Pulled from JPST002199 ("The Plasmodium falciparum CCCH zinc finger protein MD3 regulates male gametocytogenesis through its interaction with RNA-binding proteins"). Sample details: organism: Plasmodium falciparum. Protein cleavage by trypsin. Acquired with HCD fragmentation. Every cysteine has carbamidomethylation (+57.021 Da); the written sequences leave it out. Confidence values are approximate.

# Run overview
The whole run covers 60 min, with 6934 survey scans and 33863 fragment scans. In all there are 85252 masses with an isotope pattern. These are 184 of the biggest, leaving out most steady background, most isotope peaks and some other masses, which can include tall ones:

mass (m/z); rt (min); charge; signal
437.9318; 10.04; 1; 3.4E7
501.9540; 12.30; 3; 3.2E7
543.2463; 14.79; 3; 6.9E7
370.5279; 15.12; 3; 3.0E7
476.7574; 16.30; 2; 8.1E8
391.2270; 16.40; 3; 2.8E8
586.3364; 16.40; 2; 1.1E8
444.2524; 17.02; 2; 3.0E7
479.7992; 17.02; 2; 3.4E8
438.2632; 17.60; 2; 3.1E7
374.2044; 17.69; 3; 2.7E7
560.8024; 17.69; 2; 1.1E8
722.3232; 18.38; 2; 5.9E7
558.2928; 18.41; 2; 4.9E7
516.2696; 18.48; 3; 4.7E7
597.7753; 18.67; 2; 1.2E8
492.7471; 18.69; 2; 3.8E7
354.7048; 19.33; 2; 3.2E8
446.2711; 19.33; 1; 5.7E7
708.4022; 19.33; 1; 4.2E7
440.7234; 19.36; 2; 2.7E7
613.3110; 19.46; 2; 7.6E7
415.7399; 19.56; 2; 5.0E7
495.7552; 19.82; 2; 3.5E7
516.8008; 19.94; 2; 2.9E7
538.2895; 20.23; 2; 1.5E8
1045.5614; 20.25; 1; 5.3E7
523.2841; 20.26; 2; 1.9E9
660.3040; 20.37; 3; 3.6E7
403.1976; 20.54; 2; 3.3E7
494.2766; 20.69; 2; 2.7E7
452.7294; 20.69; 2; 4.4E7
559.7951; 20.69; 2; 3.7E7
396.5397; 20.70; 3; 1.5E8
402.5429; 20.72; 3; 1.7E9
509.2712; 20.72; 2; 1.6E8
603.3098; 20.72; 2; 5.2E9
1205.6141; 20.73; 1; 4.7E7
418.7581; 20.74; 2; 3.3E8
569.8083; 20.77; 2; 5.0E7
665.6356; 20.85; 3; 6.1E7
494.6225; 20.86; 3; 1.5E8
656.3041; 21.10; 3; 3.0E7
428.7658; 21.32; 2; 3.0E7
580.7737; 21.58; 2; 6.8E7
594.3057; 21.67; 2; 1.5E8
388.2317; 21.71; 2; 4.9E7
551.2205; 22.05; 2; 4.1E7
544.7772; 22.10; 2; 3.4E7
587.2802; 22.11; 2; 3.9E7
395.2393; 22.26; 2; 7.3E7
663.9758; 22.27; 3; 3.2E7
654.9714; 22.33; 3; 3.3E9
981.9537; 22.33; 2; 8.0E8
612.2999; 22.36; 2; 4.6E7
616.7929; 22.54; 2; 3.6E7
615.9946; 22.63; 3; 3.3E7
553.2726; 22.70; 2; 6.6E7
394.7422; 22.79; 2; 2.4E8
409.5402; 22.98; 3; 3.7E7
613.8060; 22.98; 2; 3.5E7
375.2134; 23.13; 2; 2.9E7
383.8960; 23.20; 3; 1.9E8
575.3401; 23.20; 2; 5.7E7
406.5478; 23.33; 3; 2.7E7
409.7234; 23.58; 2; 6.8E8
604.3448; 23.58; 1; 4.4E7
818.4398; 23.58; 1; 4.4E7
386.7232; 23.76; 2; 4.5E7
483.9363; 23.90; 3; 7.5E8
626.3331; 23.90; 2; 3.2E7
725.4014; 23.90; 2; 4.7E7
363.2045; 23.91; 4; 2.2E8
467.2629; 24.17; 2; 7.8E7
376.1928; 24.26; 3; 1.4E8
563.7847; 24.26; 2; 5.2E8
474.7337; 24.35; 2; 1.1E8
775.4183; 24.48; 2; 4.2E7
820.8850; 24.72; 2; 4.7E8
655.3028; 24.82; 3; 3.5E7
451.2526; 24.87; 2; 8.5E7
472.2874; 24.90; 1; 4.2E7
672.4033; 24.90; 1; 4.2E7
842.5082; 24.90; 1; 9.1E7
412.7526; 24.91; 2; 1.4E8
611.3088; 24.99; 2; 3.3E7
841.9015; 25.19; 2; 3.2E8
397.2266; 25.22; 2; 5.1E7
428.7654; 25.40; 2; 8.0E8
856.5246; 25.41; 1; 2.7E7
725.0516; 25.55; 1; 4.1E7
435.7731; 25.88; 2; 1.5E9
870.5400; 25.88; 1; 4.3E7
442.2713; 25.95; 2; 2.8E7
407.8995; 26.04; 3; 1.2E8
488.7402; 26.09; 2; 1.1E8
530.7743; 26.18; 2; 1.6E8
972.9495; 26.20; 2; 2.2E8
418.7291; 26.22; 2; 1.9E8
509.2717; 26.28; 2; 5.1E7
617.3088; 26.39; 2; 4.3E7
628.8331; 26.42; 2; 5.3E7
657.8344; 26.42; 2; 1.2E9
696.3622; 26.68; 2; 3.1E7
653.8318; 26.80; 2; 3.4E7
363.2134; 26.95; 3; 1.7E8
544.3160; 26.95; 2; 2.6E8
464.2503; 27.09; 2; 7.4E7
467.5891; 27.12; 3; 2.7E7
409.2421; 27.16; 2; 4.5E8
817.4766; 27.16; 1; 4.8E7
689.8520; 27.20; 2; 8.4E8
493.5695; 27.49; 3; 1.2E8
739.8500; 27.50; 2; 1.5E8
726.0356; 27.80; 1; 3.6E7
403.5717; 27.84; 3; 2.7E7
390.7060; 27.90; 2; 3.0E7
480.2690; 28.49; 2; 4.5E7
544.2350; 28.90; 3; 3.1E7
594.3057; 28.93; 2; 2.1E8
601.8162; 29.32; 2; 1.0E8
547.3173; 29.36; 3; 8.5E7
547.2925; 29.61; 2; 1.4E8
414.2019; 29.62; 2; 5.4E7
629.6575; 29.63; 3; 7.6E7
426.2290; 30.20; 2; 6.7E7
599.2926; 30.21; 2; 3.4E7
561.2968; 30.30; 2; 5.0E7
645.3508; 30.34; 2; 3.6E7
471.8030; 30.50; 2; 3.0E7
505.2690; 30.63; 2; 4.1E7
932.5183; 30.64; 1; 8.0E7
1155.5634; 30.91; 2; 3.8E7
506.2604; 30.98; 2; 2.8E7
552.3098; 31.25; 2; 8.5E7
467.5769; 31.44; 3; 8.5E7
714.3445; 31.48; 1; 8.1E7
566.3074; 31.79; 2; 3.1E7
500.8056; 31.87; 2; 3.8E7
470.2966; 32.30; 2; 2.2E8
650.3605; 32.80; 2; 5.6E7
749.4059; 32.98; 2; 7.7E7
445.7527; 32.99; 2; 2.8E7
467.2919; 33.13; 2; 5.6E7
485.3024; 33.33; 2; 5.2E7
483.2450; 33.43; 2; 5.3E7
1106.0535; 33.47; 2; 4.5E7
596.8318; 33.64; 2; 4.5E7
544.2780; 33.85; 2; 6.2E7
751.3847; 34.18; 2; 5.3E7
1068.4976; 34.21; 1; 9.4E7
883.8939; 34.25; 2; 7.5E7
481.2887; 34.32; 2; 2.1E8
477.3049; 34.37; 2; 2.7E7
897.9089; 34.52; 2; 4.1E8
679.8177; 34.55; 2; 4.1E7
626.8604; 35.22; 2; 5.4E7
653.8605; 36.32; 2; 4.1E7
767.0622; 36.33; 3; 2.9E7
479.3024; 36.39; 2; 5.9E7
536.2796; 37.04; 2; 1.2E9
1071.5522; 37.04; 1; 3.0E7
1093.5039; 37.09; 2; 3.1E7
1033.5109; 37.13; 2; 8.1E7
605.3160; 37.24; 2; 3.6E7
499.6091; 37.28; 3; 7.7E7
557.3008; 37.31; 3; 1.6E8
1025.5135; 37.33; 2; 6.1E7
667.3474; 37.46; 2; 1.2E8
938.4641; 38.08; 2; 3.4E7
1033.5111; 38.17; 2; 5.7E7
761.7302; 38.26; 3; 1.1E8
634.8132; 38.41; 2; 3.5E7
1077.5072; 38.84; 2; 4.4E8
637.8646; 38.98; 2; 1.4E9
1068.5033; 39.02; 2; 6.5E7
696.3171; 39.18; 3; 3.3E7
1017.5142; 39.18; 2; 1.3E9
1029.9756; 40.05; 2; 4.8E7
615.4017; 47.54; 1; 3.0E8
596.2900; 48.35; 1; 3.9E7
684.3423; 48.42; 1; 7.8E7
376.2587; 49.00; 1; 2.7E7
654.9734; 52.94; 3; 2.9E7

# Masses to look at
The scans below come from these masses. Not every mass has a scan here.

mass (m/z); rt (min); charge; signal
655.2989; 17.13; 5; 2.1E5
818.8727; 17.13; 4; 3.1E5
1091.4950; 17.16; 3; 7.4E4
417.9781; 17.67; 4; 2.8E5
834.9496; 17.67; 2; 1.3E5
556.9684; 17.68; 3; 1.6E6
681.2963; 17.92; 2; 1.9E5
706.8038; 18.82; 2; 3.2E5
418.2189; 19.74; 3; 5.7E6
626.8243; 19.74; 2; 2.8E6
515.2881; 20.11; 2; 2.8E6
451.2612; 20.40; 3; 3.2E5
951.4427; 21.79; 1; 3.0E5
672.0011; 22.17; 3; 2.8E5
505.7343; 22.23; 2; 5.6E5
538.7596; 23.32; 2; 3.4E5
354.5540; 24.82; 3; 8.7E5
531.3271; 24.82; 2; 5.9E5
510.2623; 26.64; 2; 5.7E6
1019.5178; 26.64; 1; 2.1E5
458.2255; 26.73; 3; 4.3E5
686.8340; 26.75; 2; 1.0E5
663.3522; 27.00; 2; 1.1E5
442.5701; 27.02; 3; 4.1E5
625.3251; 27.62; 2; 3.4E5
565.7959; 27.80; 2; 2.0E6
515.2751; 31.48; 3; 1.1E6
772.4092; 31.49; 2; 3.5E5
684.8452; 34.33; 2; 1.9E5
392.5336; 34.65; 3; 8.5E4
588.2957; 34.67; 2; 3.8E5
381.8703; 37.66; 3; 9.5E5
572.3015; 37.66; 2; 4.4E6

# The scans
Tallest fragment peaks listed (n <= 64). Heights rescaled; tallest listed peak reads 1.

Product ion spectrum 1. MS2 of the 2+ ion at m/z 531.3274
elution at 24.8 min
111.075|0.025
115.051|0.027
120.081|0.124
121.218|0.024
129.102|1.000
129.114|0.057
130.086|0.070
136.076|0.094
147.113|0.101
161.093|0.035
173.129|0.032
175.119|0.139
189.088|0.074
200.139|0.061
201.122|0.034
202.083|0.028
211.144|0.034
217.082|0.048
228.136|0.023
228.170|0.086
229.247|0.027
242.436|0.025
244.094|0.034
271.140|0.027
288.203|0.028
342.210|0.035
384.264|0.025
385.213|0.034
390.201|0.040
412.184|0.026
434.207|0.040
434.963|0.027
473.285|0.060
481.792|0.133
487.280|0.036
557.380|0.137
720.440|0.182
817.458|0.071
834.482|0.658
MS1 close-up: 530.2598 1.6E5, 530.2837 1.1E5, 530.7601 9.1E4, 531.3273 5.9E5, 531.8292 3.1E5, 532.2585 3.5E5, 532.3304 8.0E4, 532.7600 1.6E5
Likeliest peptide: VKNYGVLLR (99%)
Peak identities:
129.114 → immonium R
136.076 → immonium Y
175.119 → y1
211.144 → b2-NH3
228.170 → b2
288.203 → y2
342.210 → b3
384.264 → y3-NH3
481.792 → y8++
557.380 → y5
720.440 → y6
817.458 → y7-NH3
834.482 → y7

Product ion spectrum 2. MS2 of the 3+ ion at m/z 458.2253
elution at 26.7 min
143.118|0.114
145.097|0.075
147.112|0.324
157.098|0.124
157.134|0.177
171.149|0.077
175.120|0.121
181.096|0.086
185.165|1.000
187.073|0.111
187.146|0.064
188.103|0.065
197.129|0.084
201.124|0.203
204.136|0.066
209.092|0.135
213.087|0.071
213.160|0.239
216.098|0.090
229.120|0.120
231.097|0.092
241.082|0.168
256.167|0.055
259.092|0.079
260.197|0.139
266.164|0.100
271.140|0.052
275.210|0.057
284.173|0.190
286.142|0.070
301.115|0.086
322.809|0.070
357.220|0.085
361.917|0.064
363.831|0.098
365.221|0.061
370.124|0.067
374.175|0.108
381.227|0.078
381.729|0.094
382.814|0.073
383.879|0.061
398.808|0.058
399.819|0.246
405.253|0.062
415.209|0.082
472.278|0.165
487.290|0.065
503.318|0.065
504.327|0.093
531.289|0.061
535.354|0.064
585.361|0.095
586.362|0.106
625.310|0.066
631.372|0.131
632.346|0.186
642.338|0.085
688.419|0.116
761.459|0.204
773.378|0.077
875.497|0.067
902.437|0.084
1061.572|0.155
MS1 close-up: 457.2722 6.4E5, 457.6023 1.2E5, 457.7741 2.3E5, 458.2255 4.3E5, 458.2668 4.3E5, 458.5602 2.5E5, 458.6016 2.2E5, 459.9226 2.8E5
Likeliest peptide: LVEEEMNLMHK (99%)
Peak identities:
147.112 → y1
185.165 → a2
213.160 → b2
284.173 → y2
415.209 → y3
625.310 → y5-NH3
642.338 → y5
773.378 → y6

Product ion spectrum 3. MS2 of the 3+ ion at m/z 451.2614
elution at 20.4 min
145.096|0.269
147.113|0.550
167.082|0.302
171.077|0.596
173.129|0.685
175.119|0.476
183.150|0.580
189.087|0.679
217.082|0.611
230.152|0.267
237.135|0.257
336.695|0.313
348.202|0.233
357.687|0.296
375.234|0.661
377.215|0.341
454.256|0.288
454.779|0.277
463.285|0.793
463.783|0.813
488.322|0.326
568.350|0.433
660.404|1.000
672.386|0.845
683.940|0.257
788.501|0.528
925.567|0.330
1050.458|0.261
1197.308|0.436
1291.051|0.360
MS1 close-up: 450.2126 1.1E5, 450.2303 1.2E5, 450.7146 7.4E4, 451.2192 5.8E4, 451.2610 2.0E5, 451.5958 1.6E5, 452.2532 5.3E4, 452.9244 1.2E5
Likeliest peptide: TDPIHKATIISR (99%)
Peak identities:
175.119 → y1
189.087 → a2
217.082 → b2
348.202 → internal PIH
375.234 → y3
463.285 → y8++
463.783 → y8++ iso1
488.322 → y4
568.350 → y10++
660.404 → y6
788.501 → y7
925.567 → y8

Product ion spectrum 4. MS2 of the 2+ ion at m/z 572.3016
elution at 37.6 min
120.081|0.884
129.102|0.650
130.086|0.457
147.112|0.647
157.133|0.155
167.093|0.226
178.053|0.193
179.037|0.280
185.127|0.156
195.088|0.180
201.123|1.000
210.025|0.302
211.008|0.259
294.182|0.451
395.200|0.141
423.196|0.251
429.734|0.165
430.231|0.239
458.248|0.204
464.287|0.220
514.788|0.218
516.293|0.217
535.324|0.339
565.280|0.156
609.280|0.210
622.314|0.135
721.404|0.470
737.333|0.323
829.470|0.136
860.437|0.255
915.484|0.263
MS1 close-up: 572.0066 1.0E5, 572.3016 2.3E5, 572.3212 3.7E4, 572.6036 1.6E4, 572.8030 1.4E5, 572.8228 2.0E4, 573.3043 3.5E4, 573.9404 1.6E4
Likeliest peptide: DLGHWAGLFK (99%)
Peak identities:
120.081 → immonium F
129.102 → y1-H2O
130.086 → y1-NH3
147.112 → y1
167.093 → internal GH-CO
195.088 → internal GH
201.123 → a2
294.182 → y2
423.196 → b4
429.734 → y7++
458.248 → y8++
464.287 → y4
514.788 → y9++
535.324 → y5
609.280 → b5
721.404 → y6
737.333 → b7
915.484 → y8

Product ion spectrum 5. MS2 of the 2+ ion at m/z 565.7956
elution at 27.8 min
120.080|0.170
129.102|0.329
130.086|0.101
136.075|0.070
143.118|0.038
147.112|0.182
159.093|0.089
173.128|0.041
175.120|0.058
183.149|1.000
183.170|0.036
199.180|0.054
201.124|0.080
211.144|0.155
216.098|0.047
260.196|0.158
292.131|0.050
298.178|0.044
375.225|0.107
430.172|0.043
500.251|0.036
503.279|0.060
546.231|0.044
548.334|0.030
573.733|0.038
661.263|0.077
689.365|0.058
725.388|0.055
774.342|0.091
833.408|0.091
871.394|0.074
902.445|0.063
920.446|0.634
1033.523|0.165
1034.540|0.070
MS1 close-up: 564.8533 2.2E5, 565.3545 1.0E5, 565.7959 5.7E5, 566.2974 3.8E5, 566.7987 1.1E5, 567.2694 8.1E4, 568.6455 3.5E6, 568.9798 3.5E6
Likeliest peptide: PISGSWQDLK (99%)
Peak identities:
129.102 → y1-H2O
130.086 → y1-NH3
147.112 → y1
159.093 → immonium W
173.128 → internal IS-CO
183.149 → a2
201.124 → internal IS
211.144 → b2
260.196 → y2
298.178 → b3
375.225 → y3
430.172 → internal WQD
503.279 → y4
689.365 → y5
833.408 → y7
871.394 → b8
902.445 → y8-H2O
920.446 → y8
1033.523 → y9

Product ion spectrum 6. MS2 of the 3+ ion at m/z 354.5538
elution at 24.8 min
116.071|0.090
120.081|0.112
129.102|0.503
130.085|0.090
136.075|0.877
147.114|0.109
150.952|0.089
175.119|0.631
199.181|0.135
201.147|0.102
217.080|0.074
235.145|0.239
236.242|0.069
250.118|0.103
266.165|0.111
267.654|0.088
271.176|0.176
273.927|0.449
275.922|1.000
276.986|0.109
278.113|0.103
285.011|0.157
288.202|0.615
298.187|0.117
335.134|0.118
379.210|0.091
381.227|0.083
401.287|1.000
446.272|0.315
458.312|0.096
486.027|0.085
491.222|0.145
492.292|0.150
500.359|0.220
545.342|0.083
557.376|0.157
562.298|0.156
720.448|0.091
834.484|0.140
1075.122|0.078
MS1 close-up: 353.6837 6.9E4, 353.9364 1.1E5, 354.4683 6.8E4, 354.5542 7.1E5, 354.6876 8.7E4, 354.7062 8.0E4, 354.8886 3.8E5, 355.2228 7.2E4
The same neutral mass as scan 1, at another charge and at about the same time. The peaks in common include that scan's y1, y2, y5 and y7.
Likeliest peptide: VKNYGVLLR (99%)
Peak identities:
136.075 → immonium Y
175.119 → y1
201.147 → y3++
250.118 → internal NY-CO
271.176 → y2-NH3
278.113 → internal NY
288.202 → y2
335.134 → internal NYG
401.287 → y3
500.359 → y4
557.376 → y5
562.298 → b5
834.484 → y7

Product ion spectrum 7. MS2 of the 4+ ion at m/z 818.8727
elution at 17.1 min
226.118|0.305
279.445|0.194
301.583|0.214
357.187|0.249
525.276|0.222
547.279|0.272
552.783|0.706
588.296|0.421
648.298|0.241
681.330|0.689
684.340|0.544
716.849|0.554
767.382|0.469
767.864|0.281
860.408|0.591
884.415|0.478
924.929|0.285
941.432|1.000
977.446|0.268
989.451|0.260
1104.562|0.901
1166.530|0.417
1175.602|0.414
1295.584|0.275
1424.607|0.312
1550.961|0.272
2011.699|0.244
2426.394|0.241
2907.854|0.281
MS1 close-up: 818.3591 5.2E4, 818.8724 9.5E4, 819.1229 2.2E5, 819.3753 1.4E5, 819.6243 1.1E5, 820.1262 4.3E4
Likeliest peptide: AERPAEETGPQEEEGETAGEAPVSHHAATER (99%)
Peak identities:
226.118 → internal PQ
357.187 → b3
525.276 → b5
547.279 → y5
552.783 → y10++
588.296 → y11++
648.298 → b12++
681.330 → y13++
684.340 → y6
716.849 → y14++
767.382 → y15++
860.408 → y17++
884.415 → b8
924.929 → y18++
941.432 → b9
989.451 → y19++
1104.562 → y10
1166.530 → b11
1175.602 → y11
1295.584 → b12
1424.607 → b13

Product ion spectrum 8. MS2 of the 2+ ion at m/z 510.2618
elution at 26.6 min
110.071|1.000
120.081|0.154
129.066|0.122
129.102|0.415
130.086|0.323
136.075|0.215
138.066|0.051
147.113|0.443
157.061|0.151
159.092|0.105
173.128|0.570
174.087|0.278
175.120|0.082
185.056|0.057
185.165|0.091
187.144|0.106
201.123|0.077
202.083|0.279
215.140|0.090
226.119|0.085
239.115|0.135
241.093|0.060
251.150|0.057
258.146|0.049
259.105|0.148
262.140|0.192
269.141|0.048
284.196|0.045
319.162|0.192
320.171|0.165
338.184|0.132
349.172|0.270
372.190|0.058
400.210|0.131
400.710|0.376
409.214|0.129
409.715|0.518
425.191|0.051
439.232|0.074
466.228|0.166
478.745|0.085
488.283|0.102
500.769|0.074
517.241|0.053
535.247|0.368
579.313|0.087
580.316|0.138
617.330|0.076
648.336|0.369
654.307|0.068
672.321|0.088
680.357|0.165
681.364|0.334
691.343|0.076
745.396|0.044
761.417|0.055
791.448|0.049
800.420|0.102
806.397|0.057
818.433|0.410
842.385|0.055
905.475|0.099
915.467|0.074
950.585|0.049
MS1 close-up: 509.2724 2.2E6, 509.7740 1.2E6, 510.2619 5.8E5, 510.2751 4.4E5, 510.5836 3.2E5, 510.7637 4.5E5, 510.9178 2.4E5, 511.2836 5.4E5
Likeliest peptide: NSGIIWSDK (99%)
Peak identities:
129.102 → y1-H2O
130.086 → y1-NH3
147.113 → y1
159.092 → immonium W
174.087 → a2
185.056 → b2-NH3
202.083 → b2
241.093 → b3-H2O
258.146 → internal SGI
259.105 → b3
262.140 → y2
284.196 → internal GII
349.172 → y3
372.190 → b4
517.241 → y4-H2O
535.247 → y4
648.336 → y5
761.417 → y6
800.420 → y7-H2O
818.433 → y7
905.475 → y8
Probable co-eluting peptide: SLHTLFGDK, 2+, precursor 509.27. Ions: b2 201.123, y3 319.162, b3 338.184, b4 439.232, y4 466.228, y5 579.313, y6 680.357

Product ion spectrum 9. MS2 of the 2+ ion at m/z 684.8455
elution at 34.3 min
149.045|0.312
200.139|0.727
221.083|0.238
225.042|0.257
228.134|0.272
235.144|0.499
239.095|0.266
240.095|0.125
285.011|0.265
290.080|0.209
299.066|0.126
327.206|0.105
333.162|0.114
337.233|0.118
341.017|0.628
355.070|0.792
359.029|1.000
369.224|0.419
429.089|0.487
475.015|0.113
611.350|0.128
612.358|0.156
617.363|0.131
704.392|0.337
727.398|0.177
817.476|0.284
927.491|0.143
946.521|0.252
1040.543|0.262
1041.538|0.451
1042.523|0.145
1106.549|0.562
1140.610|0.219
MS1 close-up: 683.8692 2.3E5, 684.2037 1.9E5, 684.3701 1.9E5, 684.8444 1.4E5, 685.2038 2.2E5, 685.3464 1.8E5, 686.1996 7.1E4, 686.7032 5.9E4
Likeliest peptide: YVCEISSLIER (99%)
Peak identities:
235.144 → a2
617.363 → y5
704.392 → y6
817.476 → y7
946.521 → y8
1106.549 → y9

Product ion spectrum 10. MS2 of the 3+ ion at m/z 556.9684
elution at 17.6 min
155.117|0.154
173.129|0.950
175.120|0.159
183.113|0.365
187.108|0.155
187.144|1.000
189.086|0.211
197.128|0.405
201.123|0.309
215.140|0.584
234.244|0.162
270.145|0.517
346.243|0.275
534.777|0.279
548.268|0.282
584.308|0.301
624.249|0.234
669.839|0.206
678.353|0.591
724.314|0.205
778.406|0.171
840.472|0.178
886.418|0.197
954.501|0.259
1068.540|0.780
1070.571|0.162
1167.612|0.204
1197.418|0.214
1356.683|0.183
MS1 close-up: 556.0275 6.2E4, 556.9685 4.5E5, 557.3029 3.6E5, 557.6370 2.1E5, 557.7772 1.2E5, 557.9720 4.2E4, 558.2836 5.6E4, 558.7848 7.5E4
Likeliest peptide: ITVSTVNNEEHVAKK (99%)
Peak identities:
173.129 → internal TV-CO
183.113 → internal TV-H2O
187.108 → internal VS
187.144 → a2
189.086 → internal ST
197.128 → b2-H2O
201.123 → internal TV
215.140 → b2
346.243 → y3
534.777 → y9++
584.308 → y10++
669.839 → y12-NH3++
678.353 → y12++
778.406 → y14++
840.472 → y7
954.501 → y8
1068.540 → y9
1167.612 → y10

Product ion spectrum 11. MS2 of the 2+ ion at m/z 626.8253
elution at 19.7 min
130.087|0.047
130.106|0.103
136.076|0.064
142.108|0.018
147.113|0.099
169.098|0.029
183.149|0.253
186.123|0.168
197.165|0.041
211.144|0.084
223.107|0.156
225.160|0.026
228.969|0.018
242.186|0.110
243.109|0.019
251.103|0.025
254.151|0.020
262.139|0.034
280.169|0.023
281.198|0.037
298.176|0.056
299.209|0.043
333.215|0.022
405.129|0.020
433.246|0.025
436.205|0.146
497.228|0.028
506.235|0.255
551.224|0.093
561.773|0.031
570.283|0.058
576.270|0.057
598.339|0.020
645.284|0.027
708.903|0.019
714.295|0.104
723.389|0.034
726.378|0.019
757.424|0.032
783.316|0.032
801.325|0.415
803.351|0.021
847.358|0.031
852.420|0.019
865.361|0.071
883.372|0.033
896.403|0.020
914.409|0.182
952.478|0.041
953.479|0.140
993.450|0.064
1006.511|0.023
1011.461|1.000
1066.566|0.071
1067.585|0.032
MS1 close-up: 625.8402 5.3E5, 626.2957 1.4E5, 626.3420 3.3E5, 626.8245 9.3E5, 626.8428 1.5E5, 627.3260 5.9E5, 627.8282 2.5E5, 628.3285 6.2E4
Likeliest peptide: IKPLSYDSSDK (99%)
Peak identities:
130.087 → y1-NH3
136.076 → immonium Y
147.113 → y1
183.149 → internal PL-CO
211.144 → internal PL
223.107 → internal SY-CO
225.160 → b2-NH3
242.186 → b2
251.103 → internal SY
262.139 → y2
298.176 → internal PLS
436.205 → y4
497.228 → y9-H2O++
506.235 → y9++
561.773 → y10-NH3++
570.283 → y10++
576.270 → internal PLSYD
714.295 → y6
783.316 → y7-H2O
801.325 → y7
896.403 → y8-H2O
914.409 → y8
993.450 → y9-H2O
1011.461 → y9

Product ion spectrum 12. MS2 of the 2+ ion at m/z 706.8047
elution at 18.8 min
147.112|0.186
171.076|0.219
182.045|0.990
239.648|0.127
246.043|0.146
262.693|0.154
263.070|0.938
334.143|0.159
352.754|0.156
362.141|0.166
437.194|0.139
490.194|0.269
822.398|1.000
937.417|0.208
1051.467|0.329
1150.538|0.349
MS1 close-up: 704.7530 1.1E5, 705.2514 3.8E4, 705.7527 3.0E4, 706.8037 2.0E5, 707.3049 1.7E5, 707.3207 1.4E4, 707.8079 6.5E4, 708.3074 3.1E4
Likeliest peptide: DM(ox)VNDPNYDSVK (90%)
Peak identities:
147.112 → y1
263.070 → b2
334.143 → a3
362.141 → b3
490.194 → internal DPNY
822.398 → y7
937.417 → y8
1051.467 → y9
1150.538 → y10

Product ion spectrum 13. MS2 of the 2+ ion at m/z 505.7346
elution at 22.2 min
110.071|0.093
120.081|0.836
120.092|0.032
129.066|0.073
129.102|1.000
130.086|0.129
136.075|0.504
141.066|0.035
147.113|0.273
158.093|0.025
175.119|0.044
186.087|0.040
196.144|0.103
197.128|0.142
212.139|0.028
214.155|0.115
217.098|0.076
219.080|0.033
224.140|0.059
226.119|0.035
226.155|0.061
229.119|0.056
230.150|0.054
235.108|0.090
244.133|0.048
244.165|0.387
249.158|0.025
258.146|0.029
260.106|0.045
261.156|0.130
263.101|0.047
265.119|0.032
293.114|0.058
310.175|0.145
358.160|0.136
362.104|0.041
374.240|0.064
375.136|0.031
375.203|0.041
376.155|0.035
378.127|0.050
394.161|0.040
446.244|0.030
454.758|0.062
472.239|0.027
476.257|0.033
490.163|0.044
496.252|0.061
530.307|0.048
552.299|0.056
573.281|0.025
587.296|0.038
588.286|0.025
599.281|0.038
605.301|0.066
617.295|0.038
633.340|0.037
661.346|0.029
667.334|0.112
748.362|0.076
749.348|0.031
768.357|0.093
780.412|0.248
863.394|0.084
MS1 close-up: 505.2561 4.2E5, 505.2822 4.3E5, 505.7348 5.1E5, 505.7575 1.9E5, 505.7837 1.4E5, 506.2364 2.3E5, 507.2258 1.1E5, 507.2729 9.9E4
Likeliest peptide: FDDMQINK (99%)
Peak identities:
120.081 → immonium F
129.102 → y1-H2O
130.086 → y1-NH3
147.113 → y1
235.108 → a2
244.133 → y2-NH3
261.156 → y2
263.101 → b2
362.104 → internal DDM
374.240 → y3
375.136 → internal DMQ
378.127 → b3
490.163 → internal DDMQ
633.340 → y5
748.362 → y6
863.394 → y7

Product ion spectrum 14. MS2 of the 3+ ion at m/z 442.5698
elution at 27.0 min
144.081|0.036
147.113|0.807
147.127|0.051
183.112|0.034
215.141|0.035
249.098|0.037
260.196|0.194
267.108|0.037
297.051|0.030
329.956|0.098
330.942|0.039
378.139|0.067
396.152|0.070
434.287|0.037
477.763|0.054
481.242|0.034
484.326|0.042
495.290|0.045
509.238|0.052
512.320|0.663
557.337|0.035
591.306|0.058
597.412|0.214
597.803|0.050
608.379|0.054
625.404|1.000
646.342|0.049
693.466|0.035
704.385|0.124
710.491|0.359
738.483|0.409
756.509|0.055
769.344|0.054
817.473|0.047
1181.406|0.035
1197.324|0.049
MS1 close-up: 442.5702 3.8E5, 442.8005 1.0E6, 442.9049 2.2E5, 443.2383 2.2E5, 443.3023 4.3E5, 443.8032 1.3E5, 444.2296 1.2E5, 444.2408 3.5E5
Likeliest peptide: IEEHILSDELK (99%)
Peak identities:
147.113 → y1
215.141 → a2
260.196 → y2
378.139 → internal EEH-H2O
396.152 → internal EEH
477.763 → y8++
481.242 → a4
509.238 → b4
591.306 → y5
597.803 → y10-H2O++
704.385 → y6
817.473 → y7

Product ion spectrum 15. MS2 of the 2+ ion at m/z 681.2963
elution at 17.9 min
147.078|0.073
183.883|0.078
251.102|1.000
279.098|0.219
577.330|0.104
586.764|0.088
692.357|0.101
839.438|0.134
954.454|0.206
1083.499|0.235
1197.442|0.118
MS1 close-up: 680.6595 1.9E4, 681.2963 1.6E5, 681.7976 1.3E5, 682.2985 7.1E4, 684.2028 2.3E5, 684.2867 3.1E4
Likeliest peptide: DYEDFDNSTKK (99%)
Peak identities:
251.102 → a2
279.098 → b2
577.330 → y5
692.357 → y6
954.454 → y8
1083.499 → y9

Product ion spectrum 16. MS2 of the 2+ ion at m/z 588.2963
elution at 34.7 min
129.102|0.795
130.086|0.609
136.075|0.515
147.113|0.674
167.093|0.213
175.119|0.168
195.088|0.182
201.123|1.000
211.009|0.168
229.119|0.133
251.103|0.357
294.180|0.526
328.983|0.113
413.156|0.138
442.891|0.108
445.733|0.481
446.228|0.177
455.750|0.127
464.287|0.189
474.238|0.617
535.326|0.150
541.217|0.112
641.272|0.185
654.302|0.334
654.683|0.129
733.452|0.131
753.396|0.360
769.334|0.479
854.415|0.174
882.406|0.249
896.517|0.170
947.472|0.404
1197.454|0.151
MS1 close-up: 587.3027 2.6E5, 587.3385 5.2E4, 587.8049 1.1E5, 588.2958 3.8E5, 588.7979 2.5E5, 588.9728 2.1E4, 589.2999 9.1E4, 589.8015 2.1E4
Relative to scan 4, the neutral mass is about 31.99 Da heavier. Shared peaks include scan 4's y1, y2, y4 and y5. Shifted by that mass, divided by the ion's charge: that scan's b5 to 641.272, b7 to 769.334, y6 to 753.396, y7++ to 445.733, y8 to 947.472.
Likeliest peptide: DLGHW(diox)AGLFK (90%)
Peak identities:
129.102 → y1-H2O
130.086 → y1-NH3
147.113 → y1
167.093 → internal GH-CO
195.088 → internal GH
201.123 → a2
229.119 → b2
294.180 → y2
413.156 → internal GHW(diox)
445.733 → y7++
464.287 → y4
474.238 → y8++
535.326 → y5
641.272 → b5
753.396 → y6
769.334 → b7
854.415 → a8
882.406 → b8
947.472 → y8

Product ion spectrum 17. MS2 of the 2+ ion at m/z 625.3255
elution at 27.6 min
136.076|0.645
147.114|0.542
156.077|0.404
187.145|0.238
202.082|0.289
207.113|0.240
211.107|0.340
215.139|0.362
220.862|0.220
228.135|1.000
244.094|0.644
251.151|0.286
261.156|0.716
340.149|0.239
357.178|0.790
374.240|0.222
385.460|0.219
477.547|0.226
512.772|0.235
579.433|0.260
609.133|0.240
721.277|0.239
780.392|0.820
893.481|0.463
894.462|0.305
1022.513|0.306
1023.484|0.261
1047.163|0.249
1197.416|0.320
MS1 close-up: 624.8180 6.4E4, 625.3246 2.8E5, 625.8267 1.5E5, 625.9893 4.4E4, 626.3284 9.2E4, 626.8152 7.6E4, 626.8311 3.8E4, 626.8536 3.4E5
Likeliest peptide: INEINEYLNK (99%)
Peak identities:
136.076 → immonium Y
147.114 → y1
211.107 → b2-NH3
228.135 → b2
244.094 → internal NE
261.156 → y2
340.149 → b3-NH3
357.178 → b3
374.240 → y3
780.392 → y6
893.481 → y7
1022.513 → y8

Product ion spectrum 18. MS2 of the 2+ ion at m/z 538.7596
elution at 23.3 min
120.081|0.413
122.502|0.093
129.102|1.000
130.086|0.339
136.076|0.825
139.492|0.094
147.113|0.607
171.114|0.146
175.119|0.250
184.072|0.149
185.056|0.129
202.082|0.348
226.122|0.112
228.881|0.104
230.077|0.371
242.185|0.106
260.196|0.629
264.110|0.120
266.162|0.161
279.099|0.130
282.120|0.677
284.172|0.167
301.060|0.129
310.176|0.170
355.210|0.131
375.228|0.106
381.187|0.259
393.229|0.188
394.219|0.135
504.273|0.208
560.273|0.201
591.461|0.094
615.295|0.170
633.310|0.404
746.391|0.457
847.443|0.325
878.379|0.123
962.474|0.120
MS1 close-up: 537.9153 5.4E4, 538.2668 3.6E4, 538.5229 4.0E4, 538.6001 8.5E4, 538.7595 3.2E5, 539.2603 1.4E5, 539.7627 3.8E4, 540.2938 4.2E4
Likeliest peptide: NDTLEEDLK (99%)
Peak identities:
129.102 → y1-H2O
130.086 → y1-NH3
147.113 → y1
202.082 → a2
230.077 → b2
242.185 → y2-H2O
260.196 → y2
375.228 → y3
504.273 → y4
615.295 → y5-H2O
633.310 → y5
746.391 → y6
847.443 → y7
962.474 → y8

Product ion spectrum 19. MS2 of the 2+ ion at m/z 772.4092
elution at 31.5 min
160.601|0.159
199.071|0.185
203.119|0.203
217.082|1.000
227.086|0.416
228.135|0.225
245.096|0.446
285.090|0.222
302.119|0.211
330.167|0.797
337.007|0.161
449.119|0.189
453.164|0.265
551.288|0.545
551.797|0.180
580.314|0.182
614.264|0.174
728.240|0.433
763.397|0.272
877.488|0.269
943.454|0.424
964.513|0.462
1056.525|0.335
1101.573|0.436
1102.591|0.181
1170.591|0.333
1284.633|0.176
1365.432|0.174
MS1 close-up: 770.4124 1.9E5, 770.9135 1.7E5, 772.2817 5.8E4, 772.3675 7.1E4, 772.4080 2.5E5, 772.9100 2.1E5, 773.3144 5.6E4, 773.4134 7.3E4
Likeliest peptide: SELLHSEFINNIK (99%)
Peak identities:
199.071 → b2-H2O
217.082 → b2
228.135 → internal IN
330.167 → b3
551.288 → y9++
580.314 → b5
763.397 → precursor-H2O++
877.488 → y7
943.454 → b8
964.513 → y8
1056.525 → b9
1101.573 → y9
1170.591 → b10
1284.633 → b11

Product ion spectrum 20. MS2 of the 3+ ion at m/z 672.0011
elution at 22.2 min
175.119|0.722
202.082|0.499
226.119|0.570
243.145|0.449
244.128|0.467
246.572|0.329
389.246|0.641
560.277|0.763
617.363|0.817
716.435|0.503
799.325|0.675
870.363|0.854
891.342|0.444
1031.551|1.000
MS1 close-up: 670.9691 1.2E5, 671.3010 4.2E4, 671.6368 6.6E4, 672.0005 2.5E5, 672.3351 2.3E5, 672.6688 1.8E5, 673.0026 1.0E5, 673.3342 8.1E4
Likeliest peptide: DKYNYDALNSNVEVNKK (90%)
Peak identities:
202.082 → internal NS
226.119 → b2-H2O
243.145 → internal NK
244.128 → b2
389.246 → y3
617.363 → y5
716.435 → y6
799.325 → b6
870.363 → b7
1031.551 → y9

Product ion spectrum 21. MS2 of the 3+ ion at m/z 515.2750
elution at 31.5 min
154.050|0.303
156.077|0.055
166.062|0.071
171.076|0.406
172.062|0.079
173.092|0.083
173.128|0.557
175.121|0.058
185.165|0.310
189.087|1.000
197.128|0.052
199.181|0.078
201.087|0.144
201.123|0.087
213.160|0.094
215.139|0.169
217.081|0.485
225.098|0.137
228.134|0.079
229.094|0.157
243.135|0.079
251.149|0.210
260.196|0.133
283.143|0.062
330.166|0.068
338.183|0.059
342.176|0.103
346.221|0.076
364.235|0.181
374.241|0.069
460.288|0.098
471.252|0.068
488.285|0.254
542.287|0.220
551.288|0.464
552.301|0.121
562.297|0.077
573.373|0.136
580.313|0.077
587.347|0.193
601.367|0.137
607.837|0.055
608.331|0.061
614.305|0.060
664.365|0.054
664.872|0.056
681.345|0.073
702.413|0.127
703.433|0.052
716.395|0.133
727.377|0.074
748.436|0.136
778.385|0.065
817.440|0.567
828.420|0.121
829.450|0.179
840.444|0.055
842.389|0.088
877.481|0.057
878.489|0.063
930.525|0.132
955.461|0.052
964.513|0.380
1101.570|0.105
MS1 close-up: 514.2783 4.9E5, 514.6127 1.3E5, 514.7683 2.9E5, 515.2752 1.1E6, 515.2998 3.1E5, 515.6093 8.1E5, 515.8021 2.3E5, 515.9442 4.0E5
Same neutral mass as scan 19, at another charge and at about the same time. The peaks in common include that scan's b2, b3, b5, y7, y8, y9 and y9++.
Likeliest peptide: SELLHSEFINNIK (99%)
Peak identities:
189.087 → a2
217.081 → b2
260.196 → y2
330.166 → b3
338.183 → internal LHS
342.176 → internal INN
364.235 → internal LLH
374.241 → y3
471.252 → y4-NH3
488.285 → y4
542.287 → y9-H2O++
551.288 → y9++
562.297 → b5-H2O
580.313 → b5
601.367 → y5
607.837 → y10++
664.365 → y11++
664.872 → y11++ iso1
748.436 → y6
778.385 → b7-H2O
877.481 → y7
878.489 → y7 iso1
964.513 → y8
1101.570 → y9

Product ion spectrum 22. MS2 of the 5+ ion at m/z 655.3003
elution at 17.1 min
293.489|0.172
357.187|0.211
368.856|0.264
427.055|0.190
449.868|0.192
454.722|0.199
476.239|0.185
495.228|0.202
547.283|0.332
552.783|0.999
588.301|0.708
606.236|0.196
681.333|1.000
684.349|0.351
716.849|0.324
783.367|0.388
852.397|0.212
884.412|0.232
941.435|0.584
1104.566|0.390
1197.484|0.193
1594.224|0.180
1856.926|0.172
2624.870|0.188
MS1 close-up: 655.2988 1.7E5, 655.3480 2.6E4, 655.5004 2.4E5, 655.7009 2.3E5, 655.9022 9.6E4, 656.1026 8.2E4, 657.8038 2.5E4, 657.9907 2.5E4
The same neutral mass as scan 7, at another charge and at about the same time. Recurring here: that scan's b9, y5, y6, y10, y10++, y11++, y13++ and y14++.
Likeliest peptide: AERPAEETGPQEEEGETAGEAPVSHHAATER (90%)
Peak identities:
357.187 → b3
368.856 → y10+++
454.722 → y8++
547.283 → y5
552.783 → y10++
588.301 → y11++
681.333 → y13++
684.349 → y6
716.849 → y14++
783.367 → b7
884.412 → b8
941.435 → b9
1104.566 → y10

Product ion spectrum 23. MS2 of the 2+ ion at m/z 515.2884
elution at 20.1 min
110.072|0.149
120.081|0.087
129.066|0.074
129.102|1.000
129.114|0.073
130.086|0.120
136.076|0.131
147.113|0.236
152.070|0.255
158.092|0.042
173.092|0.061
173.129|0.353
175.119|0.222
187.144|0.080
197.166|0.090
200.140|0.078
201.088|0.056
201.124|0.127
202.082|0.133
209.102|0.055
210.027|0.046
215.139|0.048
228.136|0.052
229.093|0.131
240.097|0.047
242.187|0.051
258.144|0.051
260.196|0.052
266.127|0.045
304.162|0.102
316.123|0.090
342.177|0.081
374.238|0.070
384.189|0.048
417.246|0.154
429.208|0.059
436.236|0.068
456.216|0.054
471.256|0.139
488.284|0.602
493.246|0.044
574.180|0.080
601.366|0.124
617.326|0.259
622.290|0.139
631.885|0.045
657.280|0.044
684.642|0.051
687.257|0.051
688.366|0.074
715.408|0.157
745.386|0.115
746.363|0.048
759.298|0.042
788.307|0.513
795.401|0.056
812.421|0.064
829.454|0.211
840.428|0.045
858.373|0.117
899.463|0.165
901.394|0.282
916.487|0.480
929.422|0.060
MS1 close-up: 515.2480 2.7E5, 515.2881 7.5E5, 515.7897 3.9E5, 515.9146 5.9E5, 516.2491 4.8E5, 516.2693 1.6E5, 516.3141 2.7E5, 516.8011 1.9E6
Likeliest peptide: ISNNINNLK (98%)
Peak identities:
129.102 → y1-H2O
130.086 → y1-NH3
147.113 → y1
173.129 → a2
201.124 → b2
242.187 → y2-H2O
260.196 → y2
316.123 → internal SNN
342.177 → internal NNI
374.238 → y3
429.208 → b4
456.216 → internal NNIN
471.256 → y4-NH3
488.284 → y4
601.366 → y5
715.408 → y6
812.421 → y7-NH3
829.454 → y7
899.463 → y8-NH3
916.487 → y8

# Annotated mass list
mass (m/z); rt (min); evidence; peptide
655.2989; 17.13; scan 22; AERPAEETGPQEEEGETAGEAPVSHHAATER
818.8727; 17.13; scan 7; AERPAEETGPQEEEGETAGEAPVSHHAATER
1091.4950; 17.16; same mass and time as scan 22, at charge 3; AERPAEETGPQEEEGETAGEAPVSHHAATER
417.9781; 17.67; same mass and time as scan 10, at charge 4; ITVSTVNNEEHVAKK
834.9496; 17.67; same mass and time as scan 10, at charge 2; ITVSTVNNEEHVAKK
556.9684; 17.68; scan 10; ITVSTVNNEEHVAKK
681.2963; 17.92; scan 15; DYEDFDNSTKK
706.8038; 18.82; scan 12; DM(ox)VNDPNYDSVK
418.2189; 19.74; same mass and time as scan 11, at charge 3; IKPLSYDSSDK
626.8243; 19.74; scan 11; IKPLSYDSSDK
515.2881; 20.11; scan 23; ISNNINNLK
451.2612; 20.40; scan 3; TDPIHKATIISR
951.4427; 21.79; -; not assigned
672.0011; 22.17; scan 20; DKYNYDALNSNVEVNKK
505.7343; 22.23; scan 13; FDDMQINK
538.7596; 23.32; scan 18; NDTLEEDLK
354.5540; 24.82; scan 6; VKNYGVLLR
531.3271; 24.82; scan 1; VKNYGVLLR
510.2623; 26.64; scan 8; NSGIIWSDK
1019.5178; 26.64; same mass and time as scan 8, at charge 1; NSGIIWSDK
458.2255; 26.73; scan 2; LVEEEMNLMHK
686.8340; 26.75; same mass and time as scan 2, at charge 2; LVEEEMNLMHK
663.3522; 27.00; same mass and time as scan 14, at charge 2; IEEHILSDELK
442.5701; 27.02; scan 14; IEEHILSDELK
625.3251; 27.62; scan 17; INEINEYLNK
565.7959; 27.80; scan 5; PISGSWQDLK
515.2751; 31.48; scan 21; SELLHSEFINNIK
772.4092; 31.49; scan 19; SELLHSEFINNIK
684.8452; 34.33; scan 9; YVCEISSLIER
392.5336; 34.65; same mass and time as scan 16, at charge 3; DLGHW(diox)AGLFK
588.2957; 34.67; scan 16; DLGHW(diox)AGLFK
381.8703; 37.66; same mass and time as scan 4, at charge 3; DLGHWAGLFK
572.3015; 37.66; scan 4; DLGHWAGLFK